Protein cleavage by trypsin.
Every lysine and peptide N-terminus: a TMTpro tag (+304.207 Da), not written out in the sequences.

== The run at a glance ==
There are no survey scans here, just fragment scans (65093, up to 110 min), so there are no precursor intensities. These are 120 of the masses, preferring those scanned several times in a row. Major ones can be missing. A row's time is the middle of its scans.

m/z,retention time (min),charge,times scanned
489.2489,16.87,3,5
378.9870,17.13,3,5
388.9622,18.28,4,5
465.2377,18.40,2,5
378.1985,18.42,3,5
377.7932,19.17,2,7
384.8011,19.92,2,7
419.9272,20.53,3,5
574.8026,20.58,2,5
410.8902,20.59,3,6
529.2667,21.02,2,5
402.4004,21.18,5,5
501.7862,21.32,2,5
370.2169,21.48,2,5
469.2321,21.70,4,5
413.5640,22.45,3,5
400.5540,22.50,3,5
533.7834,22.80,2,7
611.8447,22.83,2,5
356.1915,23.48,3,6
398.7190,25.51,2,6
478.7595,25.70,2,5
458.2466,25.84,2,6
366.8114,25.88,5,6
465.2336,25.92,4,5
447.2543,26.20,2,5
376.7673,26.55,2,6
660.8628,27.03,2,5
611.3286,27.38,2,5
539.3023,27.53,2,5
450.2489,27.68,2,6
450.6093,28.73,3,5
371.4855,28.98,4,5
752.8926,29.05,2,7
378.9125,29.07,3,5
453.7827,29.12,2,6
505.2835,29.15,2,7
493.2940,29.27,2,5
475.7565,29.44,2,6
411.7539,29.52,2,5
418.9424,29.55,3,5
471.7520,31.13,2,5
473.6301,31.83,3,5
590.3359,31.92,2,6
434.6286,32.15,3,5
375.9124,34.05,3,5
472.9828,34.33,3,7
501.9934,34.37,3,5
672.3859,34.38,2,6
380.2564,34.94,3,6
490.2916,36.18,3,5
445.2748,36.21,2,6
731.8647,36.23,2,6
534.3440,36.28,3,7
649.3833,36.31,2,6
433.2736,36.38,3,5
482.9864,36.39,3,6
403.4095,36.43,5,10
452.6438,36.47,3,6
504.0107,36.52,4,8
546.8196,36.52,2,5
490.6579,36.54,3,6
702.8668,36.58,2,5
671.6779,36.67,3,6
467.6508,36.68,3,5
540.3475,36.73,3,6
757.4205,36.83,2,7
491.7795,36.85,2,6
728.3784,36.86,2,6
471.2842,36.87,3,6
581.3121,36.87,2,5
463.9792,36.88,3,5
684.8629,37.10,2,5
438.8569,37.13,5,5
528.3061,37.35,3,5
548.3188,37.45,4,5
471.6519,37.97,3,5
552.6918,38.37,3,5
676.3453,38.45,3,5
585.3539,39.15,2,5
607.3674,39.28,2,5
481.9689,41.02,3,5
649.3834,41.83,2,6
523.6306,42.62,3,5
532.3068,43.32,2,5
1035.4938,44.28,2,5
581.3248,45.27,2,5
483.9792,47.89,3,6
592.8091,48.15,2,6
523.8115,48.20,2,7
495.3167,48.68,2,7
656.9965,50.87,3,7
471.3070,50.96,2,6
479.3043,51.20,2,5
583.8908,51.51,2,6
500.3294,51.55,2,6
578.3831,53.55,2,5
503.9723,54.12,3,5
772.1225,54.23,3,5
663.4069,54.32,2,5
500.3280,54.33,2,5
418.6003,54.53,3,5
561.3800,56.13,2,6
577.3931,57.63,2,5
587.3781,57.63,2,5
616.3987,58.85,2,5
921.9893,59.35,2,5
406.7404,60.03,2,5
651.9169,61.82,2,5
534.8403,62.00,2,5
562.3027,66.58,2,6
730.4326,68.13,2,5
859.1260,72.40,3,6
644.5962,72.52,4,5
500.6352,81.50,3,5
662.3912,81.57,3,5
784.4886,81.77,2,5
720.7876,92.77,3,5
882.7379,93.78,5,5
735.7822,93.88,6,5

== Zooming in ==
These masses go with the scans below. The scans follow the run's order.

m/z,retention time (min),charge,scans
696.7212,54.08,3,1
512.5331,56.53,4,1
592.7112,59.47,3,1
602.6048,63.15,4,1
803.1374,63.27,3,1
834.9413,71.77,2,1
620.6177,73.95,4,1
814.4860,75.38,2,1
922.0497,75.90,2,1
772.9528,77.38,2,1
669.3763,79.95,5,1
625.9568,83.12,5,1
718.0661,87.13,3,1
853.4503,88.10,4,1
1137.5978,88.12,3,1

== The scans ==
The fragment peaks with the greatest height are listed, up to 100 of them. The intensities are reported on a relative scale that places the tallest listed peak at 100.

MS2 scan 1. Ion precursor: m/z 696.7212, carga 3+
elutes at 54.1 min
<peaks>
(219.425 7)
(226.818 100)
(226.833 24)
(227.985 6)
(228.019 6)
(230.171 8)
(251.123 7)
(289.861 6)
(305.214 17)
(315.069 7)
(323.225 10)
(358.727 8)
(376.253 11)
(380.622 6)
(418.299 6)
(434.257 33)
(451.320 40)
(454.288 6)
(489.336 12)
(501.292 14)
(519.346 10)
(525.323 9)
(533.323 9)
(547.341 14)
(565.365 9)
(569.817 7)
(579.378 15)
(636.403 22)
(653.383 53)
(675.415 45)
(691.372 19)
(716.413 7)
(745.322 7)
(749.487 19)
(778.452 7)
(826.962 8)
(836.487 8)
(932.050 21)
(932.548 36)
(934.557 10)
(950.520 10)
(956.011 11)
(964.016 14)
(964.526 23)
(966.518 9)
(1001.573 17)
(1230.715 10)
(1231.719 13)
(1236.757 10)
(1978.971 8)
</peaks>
Fragment matches: cleaved tag = 305.214, b1 = 418.299, y1 = 451.320, b6²⁺ = 501.292, b2 = 565.365, b7²⁺ = 569.817, y2 = 579.378, b3 = 636.403, b9²⁺ = 691.372, b4 = 749.487, y4 = 836.487, y5 = 950.520, b6 = 1001.573
Peptide candidates: {"LFALHDHNEQQK": 0.99}

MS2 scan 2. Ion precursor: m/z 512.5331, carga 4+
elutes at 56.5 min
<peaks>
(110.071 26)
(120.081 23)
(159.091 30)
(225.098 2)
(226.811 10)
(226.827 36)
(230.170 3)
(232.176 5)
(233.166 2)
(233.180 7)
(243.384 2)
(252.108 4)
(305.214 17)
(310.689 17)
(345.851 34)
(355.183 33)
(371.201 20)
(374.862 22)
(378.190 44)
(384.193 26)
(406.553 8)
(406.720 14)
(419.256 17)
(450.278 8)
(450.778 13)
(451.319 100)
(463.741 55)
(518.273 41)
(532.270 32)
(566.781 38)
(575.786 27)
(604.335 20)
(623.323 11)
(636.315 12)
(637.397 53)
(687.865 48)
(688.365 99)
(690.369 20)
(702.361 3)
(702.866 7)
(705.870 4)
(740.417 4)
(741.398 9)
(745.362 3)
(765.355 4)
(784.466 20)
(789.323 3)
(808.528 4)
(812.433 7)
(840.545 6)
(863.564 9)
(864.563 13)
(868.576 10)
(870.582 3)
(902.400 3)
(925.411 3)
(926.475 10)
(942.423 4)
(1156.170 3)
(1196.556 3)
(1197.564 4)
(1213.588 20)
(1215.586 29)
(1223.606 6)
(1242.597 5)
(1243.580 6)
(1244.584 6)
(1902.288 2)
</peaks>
Fragment matches: imm H = 110.071, imm F = 120.081, imm W = 159.091, int. HS = 225.098, int. NH = 252.108, cleaved tag = 305.214, y2-NH3²⁺ = 310.689, b8³⁺ = 355.183, b5²⁺ = 371.201, b9³⁺ = 384.193, b6²⁺ = 406.720, b1 = 419.256, y1 = 451.319, b7²⁺ = 463.741, b8²⁺ = 532.270, b9-H2O²⁺ = 566.781, b9²⁺ = 575.786, b4 = 604.335, b10-H2O²⁺ = 623.323, y2 = 637.397, b5 = 741.398, y3 = 784.466, b6 = 812.433, b7 = 926.475
Peptide candidates: {"NAGGHANHSLFWK": 0.99}

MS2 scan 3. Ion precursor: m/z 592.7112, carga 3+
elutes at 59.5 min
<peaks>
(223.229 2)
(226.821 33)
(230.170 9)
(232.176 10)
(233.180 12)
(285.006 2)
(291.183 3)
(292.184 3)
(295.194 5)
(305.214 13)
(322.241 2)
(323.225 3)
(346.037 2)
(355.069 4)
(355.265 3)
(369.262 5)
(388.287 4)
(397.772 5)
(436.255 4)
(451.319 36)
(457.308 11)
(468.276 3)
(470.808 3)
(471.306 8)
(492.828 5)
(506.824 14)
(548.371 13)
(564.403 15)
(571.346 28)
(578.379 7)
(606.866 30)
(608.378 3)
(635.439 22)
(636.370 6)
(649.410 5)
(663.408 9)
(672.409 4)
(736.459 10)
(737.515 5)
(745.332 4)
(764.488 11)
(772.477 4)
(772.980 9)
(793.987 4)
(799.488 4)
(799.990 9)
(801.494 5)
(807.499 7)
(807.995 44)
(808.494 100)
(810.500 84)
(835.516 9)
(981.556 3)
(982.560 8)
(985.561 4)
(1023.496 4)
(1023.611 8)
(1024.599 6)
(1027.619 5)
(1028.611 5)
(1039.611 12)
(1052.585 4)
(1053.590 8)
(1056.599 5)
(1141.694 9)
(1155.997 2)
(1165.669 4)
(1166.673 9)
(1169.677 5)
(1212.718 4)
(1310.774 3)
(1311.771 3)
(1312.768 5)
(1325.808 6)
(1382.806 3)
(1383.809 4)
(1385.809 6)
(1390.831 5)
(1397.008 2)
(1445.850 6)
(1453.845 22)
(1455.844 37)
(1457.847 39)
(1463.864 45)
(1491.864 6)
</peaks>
Fragment matches: cleaved tag = 305.214, b1²⁺ = 369.262, b2²⁺ = 397.772, y1 = 451.319, b3²⁺ = 471.306, b4²⁺ = 506.824, y2 = 564.403, b5²⁺ = 571.346, b6²⁺ = 606.866, y3 = 635.439, b7²⁺ = 663.408, b1 = 737.515, y4 = 764.488, y5 = 835.516, y7 = 1039.611, b5 = 1141.694, b6 = 1212.718, b7 = 1325.808
Peptide candidates: {"KGFAEAIK": 0.99}

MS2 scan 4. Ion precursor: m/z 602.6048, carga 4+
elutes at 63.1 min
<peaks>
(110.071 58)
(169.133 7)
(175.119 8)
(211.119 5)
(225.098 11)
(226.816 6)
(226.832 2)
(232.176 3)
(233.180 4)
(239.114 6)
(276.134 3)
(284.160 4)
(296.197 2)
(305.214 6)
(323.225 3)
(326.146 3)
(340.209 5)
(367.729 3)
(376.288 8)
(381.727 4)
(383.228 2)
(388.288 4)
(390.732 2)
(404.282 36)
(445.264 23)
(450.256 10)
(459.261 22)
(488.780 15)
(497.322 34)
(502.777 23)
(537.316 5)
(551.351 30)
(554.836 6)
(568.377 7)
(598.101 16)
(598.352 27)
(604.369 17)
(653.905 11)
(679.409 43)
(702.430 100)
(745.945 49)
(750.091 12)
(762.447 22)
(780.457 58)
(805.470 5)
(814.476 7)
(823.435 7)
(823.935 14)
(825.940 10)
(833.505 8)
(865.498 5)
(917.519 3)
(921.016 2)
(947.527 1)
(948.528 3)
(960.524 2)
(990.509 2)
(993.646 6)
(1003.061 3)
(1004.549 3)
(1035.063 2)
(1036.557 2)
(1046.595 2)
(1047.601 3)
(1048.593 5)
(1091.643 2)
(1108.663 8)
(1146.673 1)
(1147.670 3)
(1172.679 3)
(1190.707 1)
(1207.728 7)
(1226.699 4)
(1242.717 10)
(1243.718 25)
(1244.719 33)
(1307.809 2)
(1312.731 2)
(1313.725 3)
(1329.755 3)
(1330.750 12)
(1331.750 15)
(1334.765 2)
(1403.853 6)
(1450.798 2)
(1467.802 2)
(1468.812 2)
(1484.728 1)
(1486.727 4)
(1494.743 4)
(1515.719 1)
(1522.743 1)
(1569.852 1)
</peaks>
Fragment matches: imm H = 110.071, y1 = 175.119, int. TH-CO = 211.119, int. HS = 225.098, int. TH = 239.114, int. FQ = 276.134, int. SPV = 284.160, int. PVV = 296.197, cleaved tag = 305.214, int. THS = 326.146, a1 = 376.288, int. SPVV = 383.228, b1 = 404.282, b5-H2O²⁺ = 450.256, b5²⁺ = 459.261, y6²⁺ = 497.322, b6²⁺ = 502.777, b2 = 551.351, y7²⁺ = 554.836, parent-H2O⁴⁺ = 598.101, parent-NH3⁴⁺ = 598.352, y8²⁺ = 604.369, y9²⁺ = 653.905, b3 = 679.409, y10²⁺ = 702.430, y11²⁺ = 745.945, b4-H2O = 762.447, b4 = 780.457, y12-H2O²⁺ = 805.470, y12²⁺ = 814.476, b5 = 917.519, y6 = 993.646, b6 = 1004.549, y7-NH3 = 1091.643, y7 = 1108.663, y8-NH3 = 1190.707, y8 = 1207.728, y10 = 1403.853
Peptide candidates: {"VFQTHSPVVDSISVKR": 0.99}

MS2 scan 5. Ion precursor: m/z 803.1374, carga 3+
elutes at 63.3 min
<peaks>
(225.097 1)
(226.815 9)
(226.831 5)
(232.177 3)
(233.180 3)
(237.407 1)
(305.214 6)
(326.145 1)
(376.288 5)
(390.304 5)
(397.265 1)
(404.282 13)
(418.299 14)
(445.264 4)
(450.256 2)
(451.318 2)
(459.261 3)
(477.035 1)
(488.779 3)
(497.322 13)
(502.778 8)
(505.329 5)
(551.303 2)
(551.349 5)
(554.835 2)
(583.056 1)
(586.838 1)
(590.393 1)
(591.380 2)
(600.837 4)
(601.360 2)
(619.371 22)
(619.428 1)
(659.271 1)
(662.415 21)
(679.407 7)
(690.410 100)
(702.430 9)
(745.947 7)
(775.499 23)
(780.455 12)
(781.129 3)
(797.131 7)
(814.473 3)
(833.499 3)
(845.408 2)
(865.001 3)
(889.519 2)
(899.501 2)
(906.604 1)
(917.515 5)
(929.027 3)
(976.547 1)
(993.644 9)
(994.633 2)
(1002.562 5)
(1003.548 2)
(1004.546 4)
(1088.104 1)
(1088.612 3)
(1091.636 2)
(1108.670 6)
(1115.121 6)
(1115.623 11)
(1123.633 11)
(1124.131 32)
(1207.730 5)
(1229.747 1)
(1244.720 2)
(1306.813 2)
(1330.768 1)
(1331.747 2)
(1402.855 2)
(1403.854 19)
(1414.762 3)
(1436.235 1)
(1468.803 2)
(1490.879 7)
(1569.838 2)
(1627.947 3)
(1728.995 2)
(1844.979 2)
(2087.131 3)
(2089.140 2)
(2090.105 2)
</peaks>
Same neutral mass as scan 4, at another charge and at about the same time. Recurring here: scan 4's y6²⁺, y7, y7²⁺, y8, y10, y10²⁺, y11²⁺ and y12²⁺.
Fragment matches: cleaved tag = 305.214, int. THS = 326.145, a1 = 376.288, y4²⁺ = 397.265, b1 = 404.282, b5-H2O²⁺ = 450.256, b5²⁺ = 459.261, y6²⁺ = 497.322, b6²⁺ = 502.778, b7²⁺ = 551.303, b2 = 551.349, y7²⁺ = 554.835, y2-NH3 = 590.393, b8²⁺ = 600.837, b3 = 679.407, y10²⁺ = 702.430, y11²⁺ = 745.947, b4 = 780.455, parent-H2O³⁺ = 797.131, y12²⁺ = 814.473, y13²⁺ = 865.001, a5 = 889.519, b5-H2O = 899.501, y5 = 906.604, b5 = 917.515, y14²⁺ = 929.027, a6 = 976.547, y6 = 993.644, y15²⁺ = 1002.562, b6 = 1004.546, y7-NH3 = 1091.636, y7 = 1108.670, y8 = 1207.730, y10 = 1403.854, b10 = 1414.762, y11 = 1490.879, y12 = 1627.947, y13 = 1728.995
Peptide candidates: {"VFQTHSPVVDSISVKR": 0.99}

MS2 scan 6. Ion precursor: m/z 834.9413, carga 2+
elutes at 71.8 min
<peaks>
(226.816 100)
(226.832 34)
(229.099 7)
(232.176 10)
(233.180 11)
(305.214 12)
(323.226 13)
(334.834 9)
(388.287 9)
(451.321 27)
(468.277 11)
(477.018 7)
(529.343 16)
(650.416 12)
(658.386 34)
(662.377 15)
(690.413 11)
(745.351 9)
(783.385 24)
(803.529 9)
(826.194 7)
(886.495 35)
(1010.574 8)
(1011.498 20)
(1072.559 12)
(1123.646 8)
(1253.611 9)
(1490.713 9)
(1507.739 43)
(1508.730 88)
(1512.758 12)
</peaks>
Fragment matches: cleaved tag = 305.214, b1 = 468.277, y4 = 529.343, y5 = 658.386, b4 = 783.385, y7 = 886.495, b6 = 1011.498, y9 = 1072.559, b8 = 1253.611
Peptide candidates: {"YEADLDELQIR": 0.99}

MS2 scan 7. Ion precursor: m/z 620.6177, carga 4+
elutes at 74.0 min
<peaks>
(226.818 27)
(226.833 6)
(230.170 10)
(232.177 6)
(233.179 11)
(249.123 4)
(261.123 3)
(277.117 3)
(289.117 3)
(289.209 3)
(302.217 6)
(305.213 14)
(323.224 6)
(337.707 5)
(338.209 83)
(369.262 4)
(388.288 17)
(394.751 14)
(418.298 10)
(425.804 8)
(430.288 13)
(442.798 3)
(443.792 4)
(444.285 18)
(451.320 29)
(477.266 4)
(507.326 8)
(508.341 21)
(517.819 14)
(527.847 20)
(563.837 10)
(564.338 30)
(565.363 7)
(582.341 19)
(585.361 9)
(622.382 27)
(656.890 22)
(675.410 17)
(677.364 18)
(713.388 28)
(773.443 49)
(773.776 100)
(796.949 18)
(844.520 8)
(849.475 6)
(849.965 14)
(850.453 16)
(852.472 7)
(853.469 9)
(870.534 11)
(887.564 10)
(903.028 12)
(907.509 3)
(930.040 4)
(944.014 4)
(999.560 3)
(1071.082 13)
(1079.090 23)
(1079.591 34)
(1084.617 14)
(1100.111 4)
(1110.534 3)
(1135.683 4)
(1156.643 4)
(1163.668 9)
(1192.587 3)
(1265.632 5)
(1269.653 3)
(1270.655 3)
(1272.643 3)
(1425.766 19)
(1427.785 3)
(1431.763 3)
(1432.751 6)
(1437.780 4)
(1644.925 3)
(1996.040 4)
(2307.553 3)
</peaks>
Fragment matches: cleaved tag = 305.213, b3²⁺ = 338.209, b4²⁺ = 394.751, b5²⁺ = 444.285, y1 = 451.320, b6²⁺ = 517.819, y4²⁺ = 527.847, y2 = 565.363, b7²⁺ = 582.341, y5²⁺ = 585.361, y3 = 622.382, b3 = 675.410, b9²⁺ = 713.388, y8²⁺ = 796.949, b5-NH3 = 870.534, b5 = 887.564, y10²⁺ = 903.028, a7 = 1135.683, b7 = 1163.668, b9 = 1425.766
Peptide candidates: {"RVDLVFEFDKGNK": 0.99}

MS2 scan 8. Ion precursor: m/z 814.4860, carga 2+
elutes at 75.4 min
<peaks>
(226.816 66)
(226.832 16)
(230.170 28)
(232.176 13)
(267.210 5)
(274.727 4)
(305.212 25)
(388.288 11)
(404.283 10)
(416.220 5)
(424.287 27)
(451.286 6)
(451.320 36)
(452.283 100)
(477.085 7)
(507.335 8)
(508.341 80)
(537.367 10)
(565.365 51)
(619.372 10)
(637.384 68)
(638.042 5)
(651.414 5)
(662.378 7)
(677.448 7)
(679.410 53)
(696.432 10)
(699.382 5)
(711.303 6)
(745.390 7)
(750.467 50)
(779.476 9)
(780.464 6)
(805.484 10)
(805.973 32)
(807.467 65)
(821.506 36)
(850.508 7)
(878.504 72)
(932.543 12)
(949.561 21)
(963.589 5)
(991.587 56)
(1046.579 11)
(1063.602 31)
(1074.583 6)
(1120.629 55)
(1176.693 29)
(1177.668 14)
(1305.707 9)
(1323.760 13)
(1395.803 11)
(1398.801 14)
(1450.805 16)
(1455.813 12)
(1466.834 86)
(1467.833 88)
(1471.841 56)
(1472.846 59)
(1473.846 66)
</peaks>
Fragment matches: cleaved tag = 305.212, a1 = 424.287, y1 = 451.320, b1 = 452.283, y2 = 508.341, a2 = 537.367, b2 = 565.365, y3-H2O = 619.372, y3 = 637.384, a3 = 651.414, b3-NH3 = 662.378, b3 = 679.410, y4 = 750.467, a4 = 779.476, parent-H2O²⁺ = 805.484, parent-NH3²⁺ = 805.973, b4 = 807.467, y5 = 821.506, a5 = 850.508, b5 = 878.504, y6-NH3 = 932.543, y6 = 949.561, a6 = 963.589, b6 = 991.587, y7-NH3 = 1046.579, y7 = 1063.602, b7 = 1120.629, y8 = 1176.693
Peptide candidates: {"FLNQALEGK": 0.99}

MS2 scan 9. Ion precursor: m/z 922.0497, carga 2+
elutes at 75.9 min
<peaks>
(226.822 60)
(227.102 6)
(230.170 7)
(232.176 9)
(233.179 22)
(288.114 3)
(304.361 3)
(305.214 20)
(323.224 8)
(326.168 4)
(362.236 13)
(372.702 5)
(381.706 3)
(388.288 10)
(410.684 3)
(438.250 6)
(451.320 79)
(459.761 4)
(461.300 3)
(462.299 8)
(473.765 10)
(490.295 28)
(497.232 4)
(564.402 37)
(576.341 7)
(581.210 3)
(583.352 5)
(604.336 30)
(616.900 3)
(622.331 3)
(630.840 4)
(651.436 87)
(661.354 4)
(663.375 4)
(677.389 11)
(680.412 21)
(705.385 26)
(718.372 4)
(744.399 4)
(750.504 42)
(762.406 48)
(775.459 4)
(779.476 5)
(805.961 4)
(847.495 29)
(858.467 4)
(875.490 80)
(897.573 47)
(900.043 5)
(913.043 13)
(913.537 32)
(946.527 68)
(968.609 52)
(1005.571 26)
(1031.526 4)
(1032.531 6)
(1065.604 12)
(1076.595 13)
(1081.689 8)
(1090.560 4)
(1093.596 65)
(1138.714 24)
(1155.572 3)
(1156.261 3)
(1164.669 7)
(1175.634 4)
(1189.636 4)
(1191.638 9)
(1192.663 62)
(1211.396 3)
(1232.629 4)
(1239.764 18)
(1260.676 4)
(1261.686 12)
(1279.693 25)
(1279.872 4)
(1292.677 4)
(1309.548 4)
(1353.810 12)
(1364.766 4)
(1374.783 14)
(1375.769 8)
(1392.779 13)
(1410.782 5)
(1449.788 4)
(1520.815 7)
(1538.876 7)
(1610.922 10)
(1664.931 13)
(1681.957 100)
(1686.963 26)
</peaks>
Fragment matches: cleaved tag = 305.214, b1 = 362.236, y1 = 451.320, a2 = 462.299, b2 = 490.295, y2 = 564.402, a3 = 576.341, b3 = 604.336, y3 = 651.436, a4 = 677.389, b4 = 705.385, b5-H2O = 744.399, y4 = 750.504, b5 = 762.406, a6 = 847.495, b6-NH3 = 858.467, b6 = 875.490, y5 = 897.573, parent-H2O²⁺ = 913.043, parent-NH3²⁺ = 913.537, b7 = 946.527, y6 = 968.609, a8 = 1065.604, y7 = 1081.689, b8 = 1093.596, y8 = 1138.714, a9 = 1164.669, b9-NH3 = 1175.634, b9 = 1192.663, y9 = 1239.764, b10-H2O = 1261.686, b10 = 1279.693, y10 = 1353.810, b11 = 1392.779
Peptide candidates: {"GQNTGIAFVSLK": 0.99}

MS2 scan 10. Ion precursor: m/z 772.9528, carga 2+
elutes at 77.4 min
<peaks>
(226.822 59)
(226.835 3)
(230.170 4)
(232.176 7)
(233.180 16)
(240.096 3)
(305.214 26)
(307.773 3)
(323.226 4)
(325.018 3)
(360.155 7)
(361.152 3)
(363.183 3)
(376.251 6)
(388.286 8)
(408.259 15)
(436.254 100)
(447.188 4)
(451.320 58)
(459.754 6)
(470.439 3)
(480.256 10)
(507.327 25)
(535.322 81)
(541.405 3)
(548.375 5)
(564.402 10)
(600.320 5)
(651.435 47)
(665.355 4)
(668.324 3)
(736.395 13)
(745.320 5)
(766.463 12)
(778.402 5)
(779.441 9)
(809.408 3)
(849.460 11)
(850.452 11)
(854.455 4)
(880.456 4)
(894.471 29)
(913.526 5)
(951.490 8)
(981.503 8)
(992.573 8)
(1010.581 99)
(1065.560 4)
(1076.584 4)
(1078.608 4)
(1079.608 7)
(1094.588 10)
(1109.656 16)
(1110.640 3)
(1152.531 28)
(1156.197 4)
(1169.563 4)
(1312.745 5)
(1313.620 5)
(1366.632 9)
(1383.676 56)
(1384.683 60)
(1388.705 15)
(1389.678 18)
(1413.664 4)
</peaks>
Fragment matches: cleaved tag = 305.214, int. PFD = 360.155, a1 = 408.259, b1 = 436.254, int. PFDS = 447.188, y1 = 451.320, a2 = 507.327, b2 = 535.322, y2 = 564.402, y3 = 651.435, y4 = 766.463, b4 = 779.441, b5 = 894.471, y5 = 913.526, b6 = 981.503, y6-H2O = 992.573, y6 = 1010.581, b7-H2O = 1076.584, b7 = 1094.588, y7 = 1109.656
Peptide candidates: {"MVPFDSIK": 0.99}

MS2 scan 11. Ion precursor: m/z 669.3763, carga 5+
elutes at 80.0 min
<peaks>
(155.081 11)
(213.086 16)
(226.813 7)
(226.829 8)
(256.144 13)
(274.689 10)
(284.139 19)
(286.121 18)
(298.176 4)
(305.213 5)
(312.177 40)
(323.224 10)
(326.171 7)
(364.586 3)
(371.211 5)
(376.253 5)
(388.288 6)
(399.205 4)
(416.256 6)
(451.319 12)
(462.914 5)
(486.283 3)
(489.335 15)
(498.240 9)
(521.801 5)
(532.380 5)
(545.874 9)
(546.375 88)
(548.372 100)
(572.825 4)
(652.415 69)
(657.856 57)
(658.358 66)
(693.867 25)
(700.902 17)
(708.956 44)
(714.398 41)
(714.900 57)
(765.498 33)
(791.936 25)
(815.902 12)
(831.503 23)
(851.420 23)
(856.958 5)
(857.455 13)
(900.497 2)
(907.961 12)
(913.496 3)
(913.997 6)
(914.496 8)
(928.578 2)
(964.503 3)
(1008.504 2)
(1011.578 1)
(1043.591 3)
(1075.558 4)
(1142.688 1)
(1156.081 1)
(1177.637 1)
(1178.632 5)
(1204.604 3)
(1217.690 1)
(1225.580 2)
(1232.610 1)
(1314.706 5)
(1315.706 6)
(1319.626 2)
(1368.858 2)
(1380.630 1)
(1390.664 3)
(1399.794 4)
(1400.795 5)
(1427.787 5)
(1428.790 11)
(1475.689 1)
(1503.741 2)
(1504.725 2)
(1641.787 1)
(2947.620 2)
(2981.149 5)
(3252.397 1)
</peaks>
Fragment matches: none made
Peptide candidates: unidentified

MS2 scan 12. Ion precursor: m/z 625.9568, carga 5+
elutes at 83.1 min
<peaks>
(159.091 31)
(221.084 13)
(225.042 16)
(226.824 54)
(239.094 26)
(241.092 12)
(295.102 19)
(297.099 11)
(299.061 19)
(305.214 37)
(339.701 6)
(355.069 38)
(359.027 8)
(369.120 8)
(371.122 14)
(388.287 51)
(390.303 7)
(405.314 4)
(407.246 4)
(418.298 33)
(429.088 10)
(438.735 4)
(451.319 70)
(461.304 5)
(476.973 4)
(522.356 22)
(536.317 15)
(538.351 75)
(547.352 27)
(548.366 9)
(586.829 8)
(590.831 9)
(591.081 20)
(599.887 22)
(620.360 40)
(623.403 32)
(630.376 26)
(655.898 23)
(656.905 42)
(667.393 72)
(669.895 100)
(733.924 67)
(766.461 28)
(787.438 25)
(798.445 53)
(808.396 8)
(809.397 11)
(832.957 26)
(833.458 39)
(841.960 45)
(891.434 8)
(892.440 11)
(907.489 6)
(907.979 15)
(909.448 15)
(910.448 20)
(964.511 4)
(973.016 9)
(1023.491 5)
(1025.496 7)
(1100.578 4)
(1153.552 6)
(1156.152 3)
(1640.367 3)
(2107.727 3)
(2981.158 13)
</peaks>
Fragment matches: imm W = 159.091, cleaved tag = 305.214, a1 = 390.303, b1 = 418.298, y1 = 451.319, b6²⁺ = 536.317, y2 = 538.351, int. NK = 547.352, y5²⁺ = 599.887, b8²⁺ = 620.360, b3 = 630.376, y6²⁺ = 656.905, y3 = 667.393, b9²⁺ = 669.895, b10²⁺ = 733.924, y4 = 766.461, b15³⁺ = 787.438, b11²⁺ = 798.445, b12-H2O²⁺ = 832.957, b12-H2O²⁺ isotope = 833.458, b12²⁺ = 841.960, b13²⁺ = 907.489, b14²⁺ = 964.511
Peptide candidates: {"LPDWVRPAVQESMNKVESK": 0.99}

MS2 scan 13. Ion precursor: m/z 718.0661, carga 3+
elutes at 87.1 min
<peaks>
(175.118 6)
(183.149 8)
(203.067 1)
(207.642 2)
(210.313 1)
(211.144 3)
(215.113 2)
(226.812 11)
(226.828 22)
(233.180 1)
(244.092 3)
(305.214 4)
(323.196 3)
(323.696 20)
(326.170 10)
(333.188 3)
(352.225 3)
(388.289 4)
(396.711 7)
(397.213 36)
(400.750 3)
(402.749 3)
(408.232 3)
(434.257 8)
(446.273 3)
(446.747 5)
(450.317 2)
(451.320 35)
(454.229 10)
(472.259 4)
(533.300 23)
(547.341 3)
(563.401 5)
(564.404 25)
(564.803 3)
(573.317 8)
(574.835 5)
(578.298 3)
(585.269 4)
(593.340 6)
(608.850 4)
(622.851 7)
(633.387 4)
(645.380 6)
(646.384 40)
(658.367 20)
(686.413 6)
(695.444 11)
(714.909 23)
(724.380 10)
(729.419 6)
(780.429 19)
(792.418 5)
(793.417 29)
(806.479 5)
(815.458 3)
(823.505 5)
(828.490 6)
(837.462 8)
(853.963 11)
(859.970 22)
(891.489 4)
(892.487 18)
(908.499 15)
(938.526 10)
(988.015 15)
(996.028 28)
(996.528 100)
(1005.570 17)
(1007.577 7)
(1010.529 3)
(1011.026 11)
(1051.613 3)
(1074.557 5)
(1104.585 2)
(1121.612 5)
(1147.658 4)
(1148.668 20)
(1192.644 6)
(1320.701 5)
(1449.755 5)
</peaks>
Fragment matches: y1 = 175.118, y2-NH3 = 215.113, cleaved tag = 305.214, y3 = 333.188, b3²⁺ = 352.225, b4-NH3²⁺ = 408.232, b1 = 434.257, y4 = 446.273, b5-NH3²⁺ = 472.259, b2 = 547.341, b7-NH3²⁺ = 564.803, b7²⁺ = 573.317, y5 = 593.340, b8²⁺ = 622.851, b9²⁺ = 658.367, b3-NH3 = 686.413, b10²⁺ = 714.909, y6 = 724.380, b11²⁺ = 780.429, b4-NH3 = 815.458, y7 = 837.462, b12²⁺ = 853.963, y15²⁺ = 859.970, y8 = 908.499, y9 = 1007.577, y10-NH3 = 1104.585, y10 = 1121.612, y11 = 1192.644, y12 = 1320.701, y13 = 1449.755
Peptide candidates: {"ELREQANVALMFLTGR": 0.99}

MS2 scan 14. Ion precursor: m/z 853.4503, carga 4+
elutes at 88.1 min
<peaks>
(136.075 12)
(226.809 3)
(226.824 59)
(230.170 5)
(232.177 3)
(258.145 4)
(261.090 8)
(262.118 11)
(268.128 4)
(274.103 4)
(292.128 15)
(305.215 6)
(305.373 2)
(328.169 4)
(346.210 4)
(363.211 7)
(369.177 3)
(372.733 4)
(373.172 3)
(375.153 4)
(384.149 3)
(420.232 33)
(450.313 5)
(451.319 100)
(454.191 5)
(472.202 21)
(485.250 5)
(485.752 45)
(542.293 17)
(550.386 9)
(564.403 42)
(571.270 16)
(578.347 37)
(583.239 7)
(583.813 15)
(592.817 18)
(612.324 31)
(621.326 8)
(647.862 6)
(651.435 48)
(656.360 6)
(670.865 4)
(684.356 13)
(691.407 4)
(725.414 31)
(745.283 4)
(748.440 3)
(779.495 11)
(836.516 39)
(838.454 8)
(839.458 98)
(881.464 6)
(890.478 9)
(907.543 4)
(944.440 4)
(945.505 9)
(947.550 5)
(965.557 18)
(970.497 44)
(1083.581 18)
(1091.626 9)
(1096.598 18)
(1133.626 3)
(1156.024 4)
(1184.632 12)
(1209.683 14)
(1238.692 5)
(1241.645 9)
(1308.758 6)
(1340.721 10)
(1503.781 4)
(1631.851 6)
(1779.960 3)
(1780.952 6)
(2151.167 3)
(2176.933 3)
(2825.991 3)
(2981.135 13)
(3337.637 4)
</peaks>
Fragment matches: imm Y = 136.075, int. TGV = 258.145, int. ME = 261.090, int. FN = 262.118, int. SGE = 274.103, int. YQ = 292.128, cleaved tag = 305.215, int. SGEV = 373.172, int. TSGE = 375.153, y1 = 451.319, int. PTSGE = 472.202, y2 = 564.403, int. PTSGEV = 571.270, b3 = 578.347, y3 = 651.435, b4 = 725.414, y4 = 779.495, y5 = 836.516, b5 = 839.458, y14-H2O²⁺ = 881.464, y14²⁺ = 890.478, y15-H2O²⁺ = 945.505, y6-H2O = 947.550, y6 = 965.557, b6 = 970.497, b7 = 1083.581, y7 = 1096.598, b8 = 1184.632, y8 = 1209.683, b9 = 1241.645, y9 = 1308.758, b10 = 1340.721, b11 = 1503.781, b12 = 1631.851, y14 = 1779.960, y14 isotope = 1780.952
Peptide candidates: {"TTAFNMLTGVYQPTSGEVLMEGQSLK": 0.99}

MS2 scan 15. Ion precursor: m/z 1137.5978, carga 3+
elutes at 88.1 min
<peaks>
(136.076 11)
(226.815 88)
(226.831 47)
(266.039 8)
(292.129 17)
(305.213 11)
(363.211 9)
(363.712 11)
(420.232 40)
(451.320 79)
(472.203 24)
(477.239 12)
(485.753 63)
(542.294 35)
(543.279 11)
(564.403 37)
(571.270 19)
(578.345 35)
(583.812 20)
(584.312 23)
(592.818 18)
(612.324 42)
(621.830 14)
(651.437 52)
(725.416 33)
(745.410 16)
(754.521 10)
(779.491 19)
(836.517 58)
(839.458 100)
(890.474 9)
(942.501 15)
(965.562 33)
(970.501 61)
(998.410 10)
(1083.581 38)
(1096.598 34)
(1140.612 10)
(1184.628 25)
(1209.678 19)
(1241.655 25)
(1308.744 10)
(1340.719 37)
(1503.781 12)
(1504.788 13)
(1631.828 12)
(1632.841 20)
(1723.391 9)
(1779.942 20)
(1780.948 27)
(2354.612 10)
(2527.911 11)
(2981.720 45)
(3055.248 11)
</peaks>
The same neutral mass as scan 14, at another charge and at about the same time. Recurring here: scan 14's y4, y5, y6, y7, y8, y9, y14 and y14²⁺.
Fragment matches: imm Y = 136.076, int. YQ = 292.129, cleaved tag = 305.213, y1 = 451.320, int. PTSGE = 472.203, y2 = 564.403, int. PTSGEV = 571.270, b3 = 578.345, y3 = 651.437, b4 = 725.416, y4 = 779.491, y5 = 836.517, b5 = 839.458, y14²⁺ = 890.474, a6 = 942.501, y6 = 965.562, b6 = 970.501, b7 = 1083.581, y7 = 1096.598, b8 = 1184.628, y8 = 1209.678, b9 = 1241.655, y9 = 1308.744, b10 = 1340.719, b11 = 1503.781, b11 isotope = 1504.788, b12 = 1631.828, b12 isotope = 1632.841, y14 = 1779.942, y14 isotope = 1780.948
Peptide candidates: {"TTAFNMLTGVYQPTSGEVLMEGQSLK": 0.99}

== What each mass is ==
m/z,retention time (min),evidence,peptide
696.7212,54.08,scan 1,LFALHDHNEQQK
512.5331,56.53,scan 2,NAGGHANHSLFWK
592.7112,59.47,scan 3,KGFAEAIK
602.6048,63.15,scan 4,VFQTHSPVVDSISVKR
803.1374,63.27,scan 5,VFQTHSPVVDSISVKR
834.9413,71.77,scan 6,YEADLDELQIR
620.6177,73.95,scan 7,RVDLVFEFDKGNK
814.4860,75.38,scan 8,FLNQALEGK
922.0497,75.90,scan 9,GQNTGIAFVSLK
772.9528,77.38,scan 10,MVPFDSIK
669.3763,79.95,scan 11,no label
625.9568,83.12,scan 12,LPDWVRPAVQESMNKVESK
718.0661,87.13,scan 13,ELREQANVALMFLTGR
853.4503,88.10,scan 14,TTAFNMLTGVYQPTSGEVLMEGQSLK
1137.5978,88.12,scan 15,TTAFNMLTGVYQPTSGEVLMEGQSLK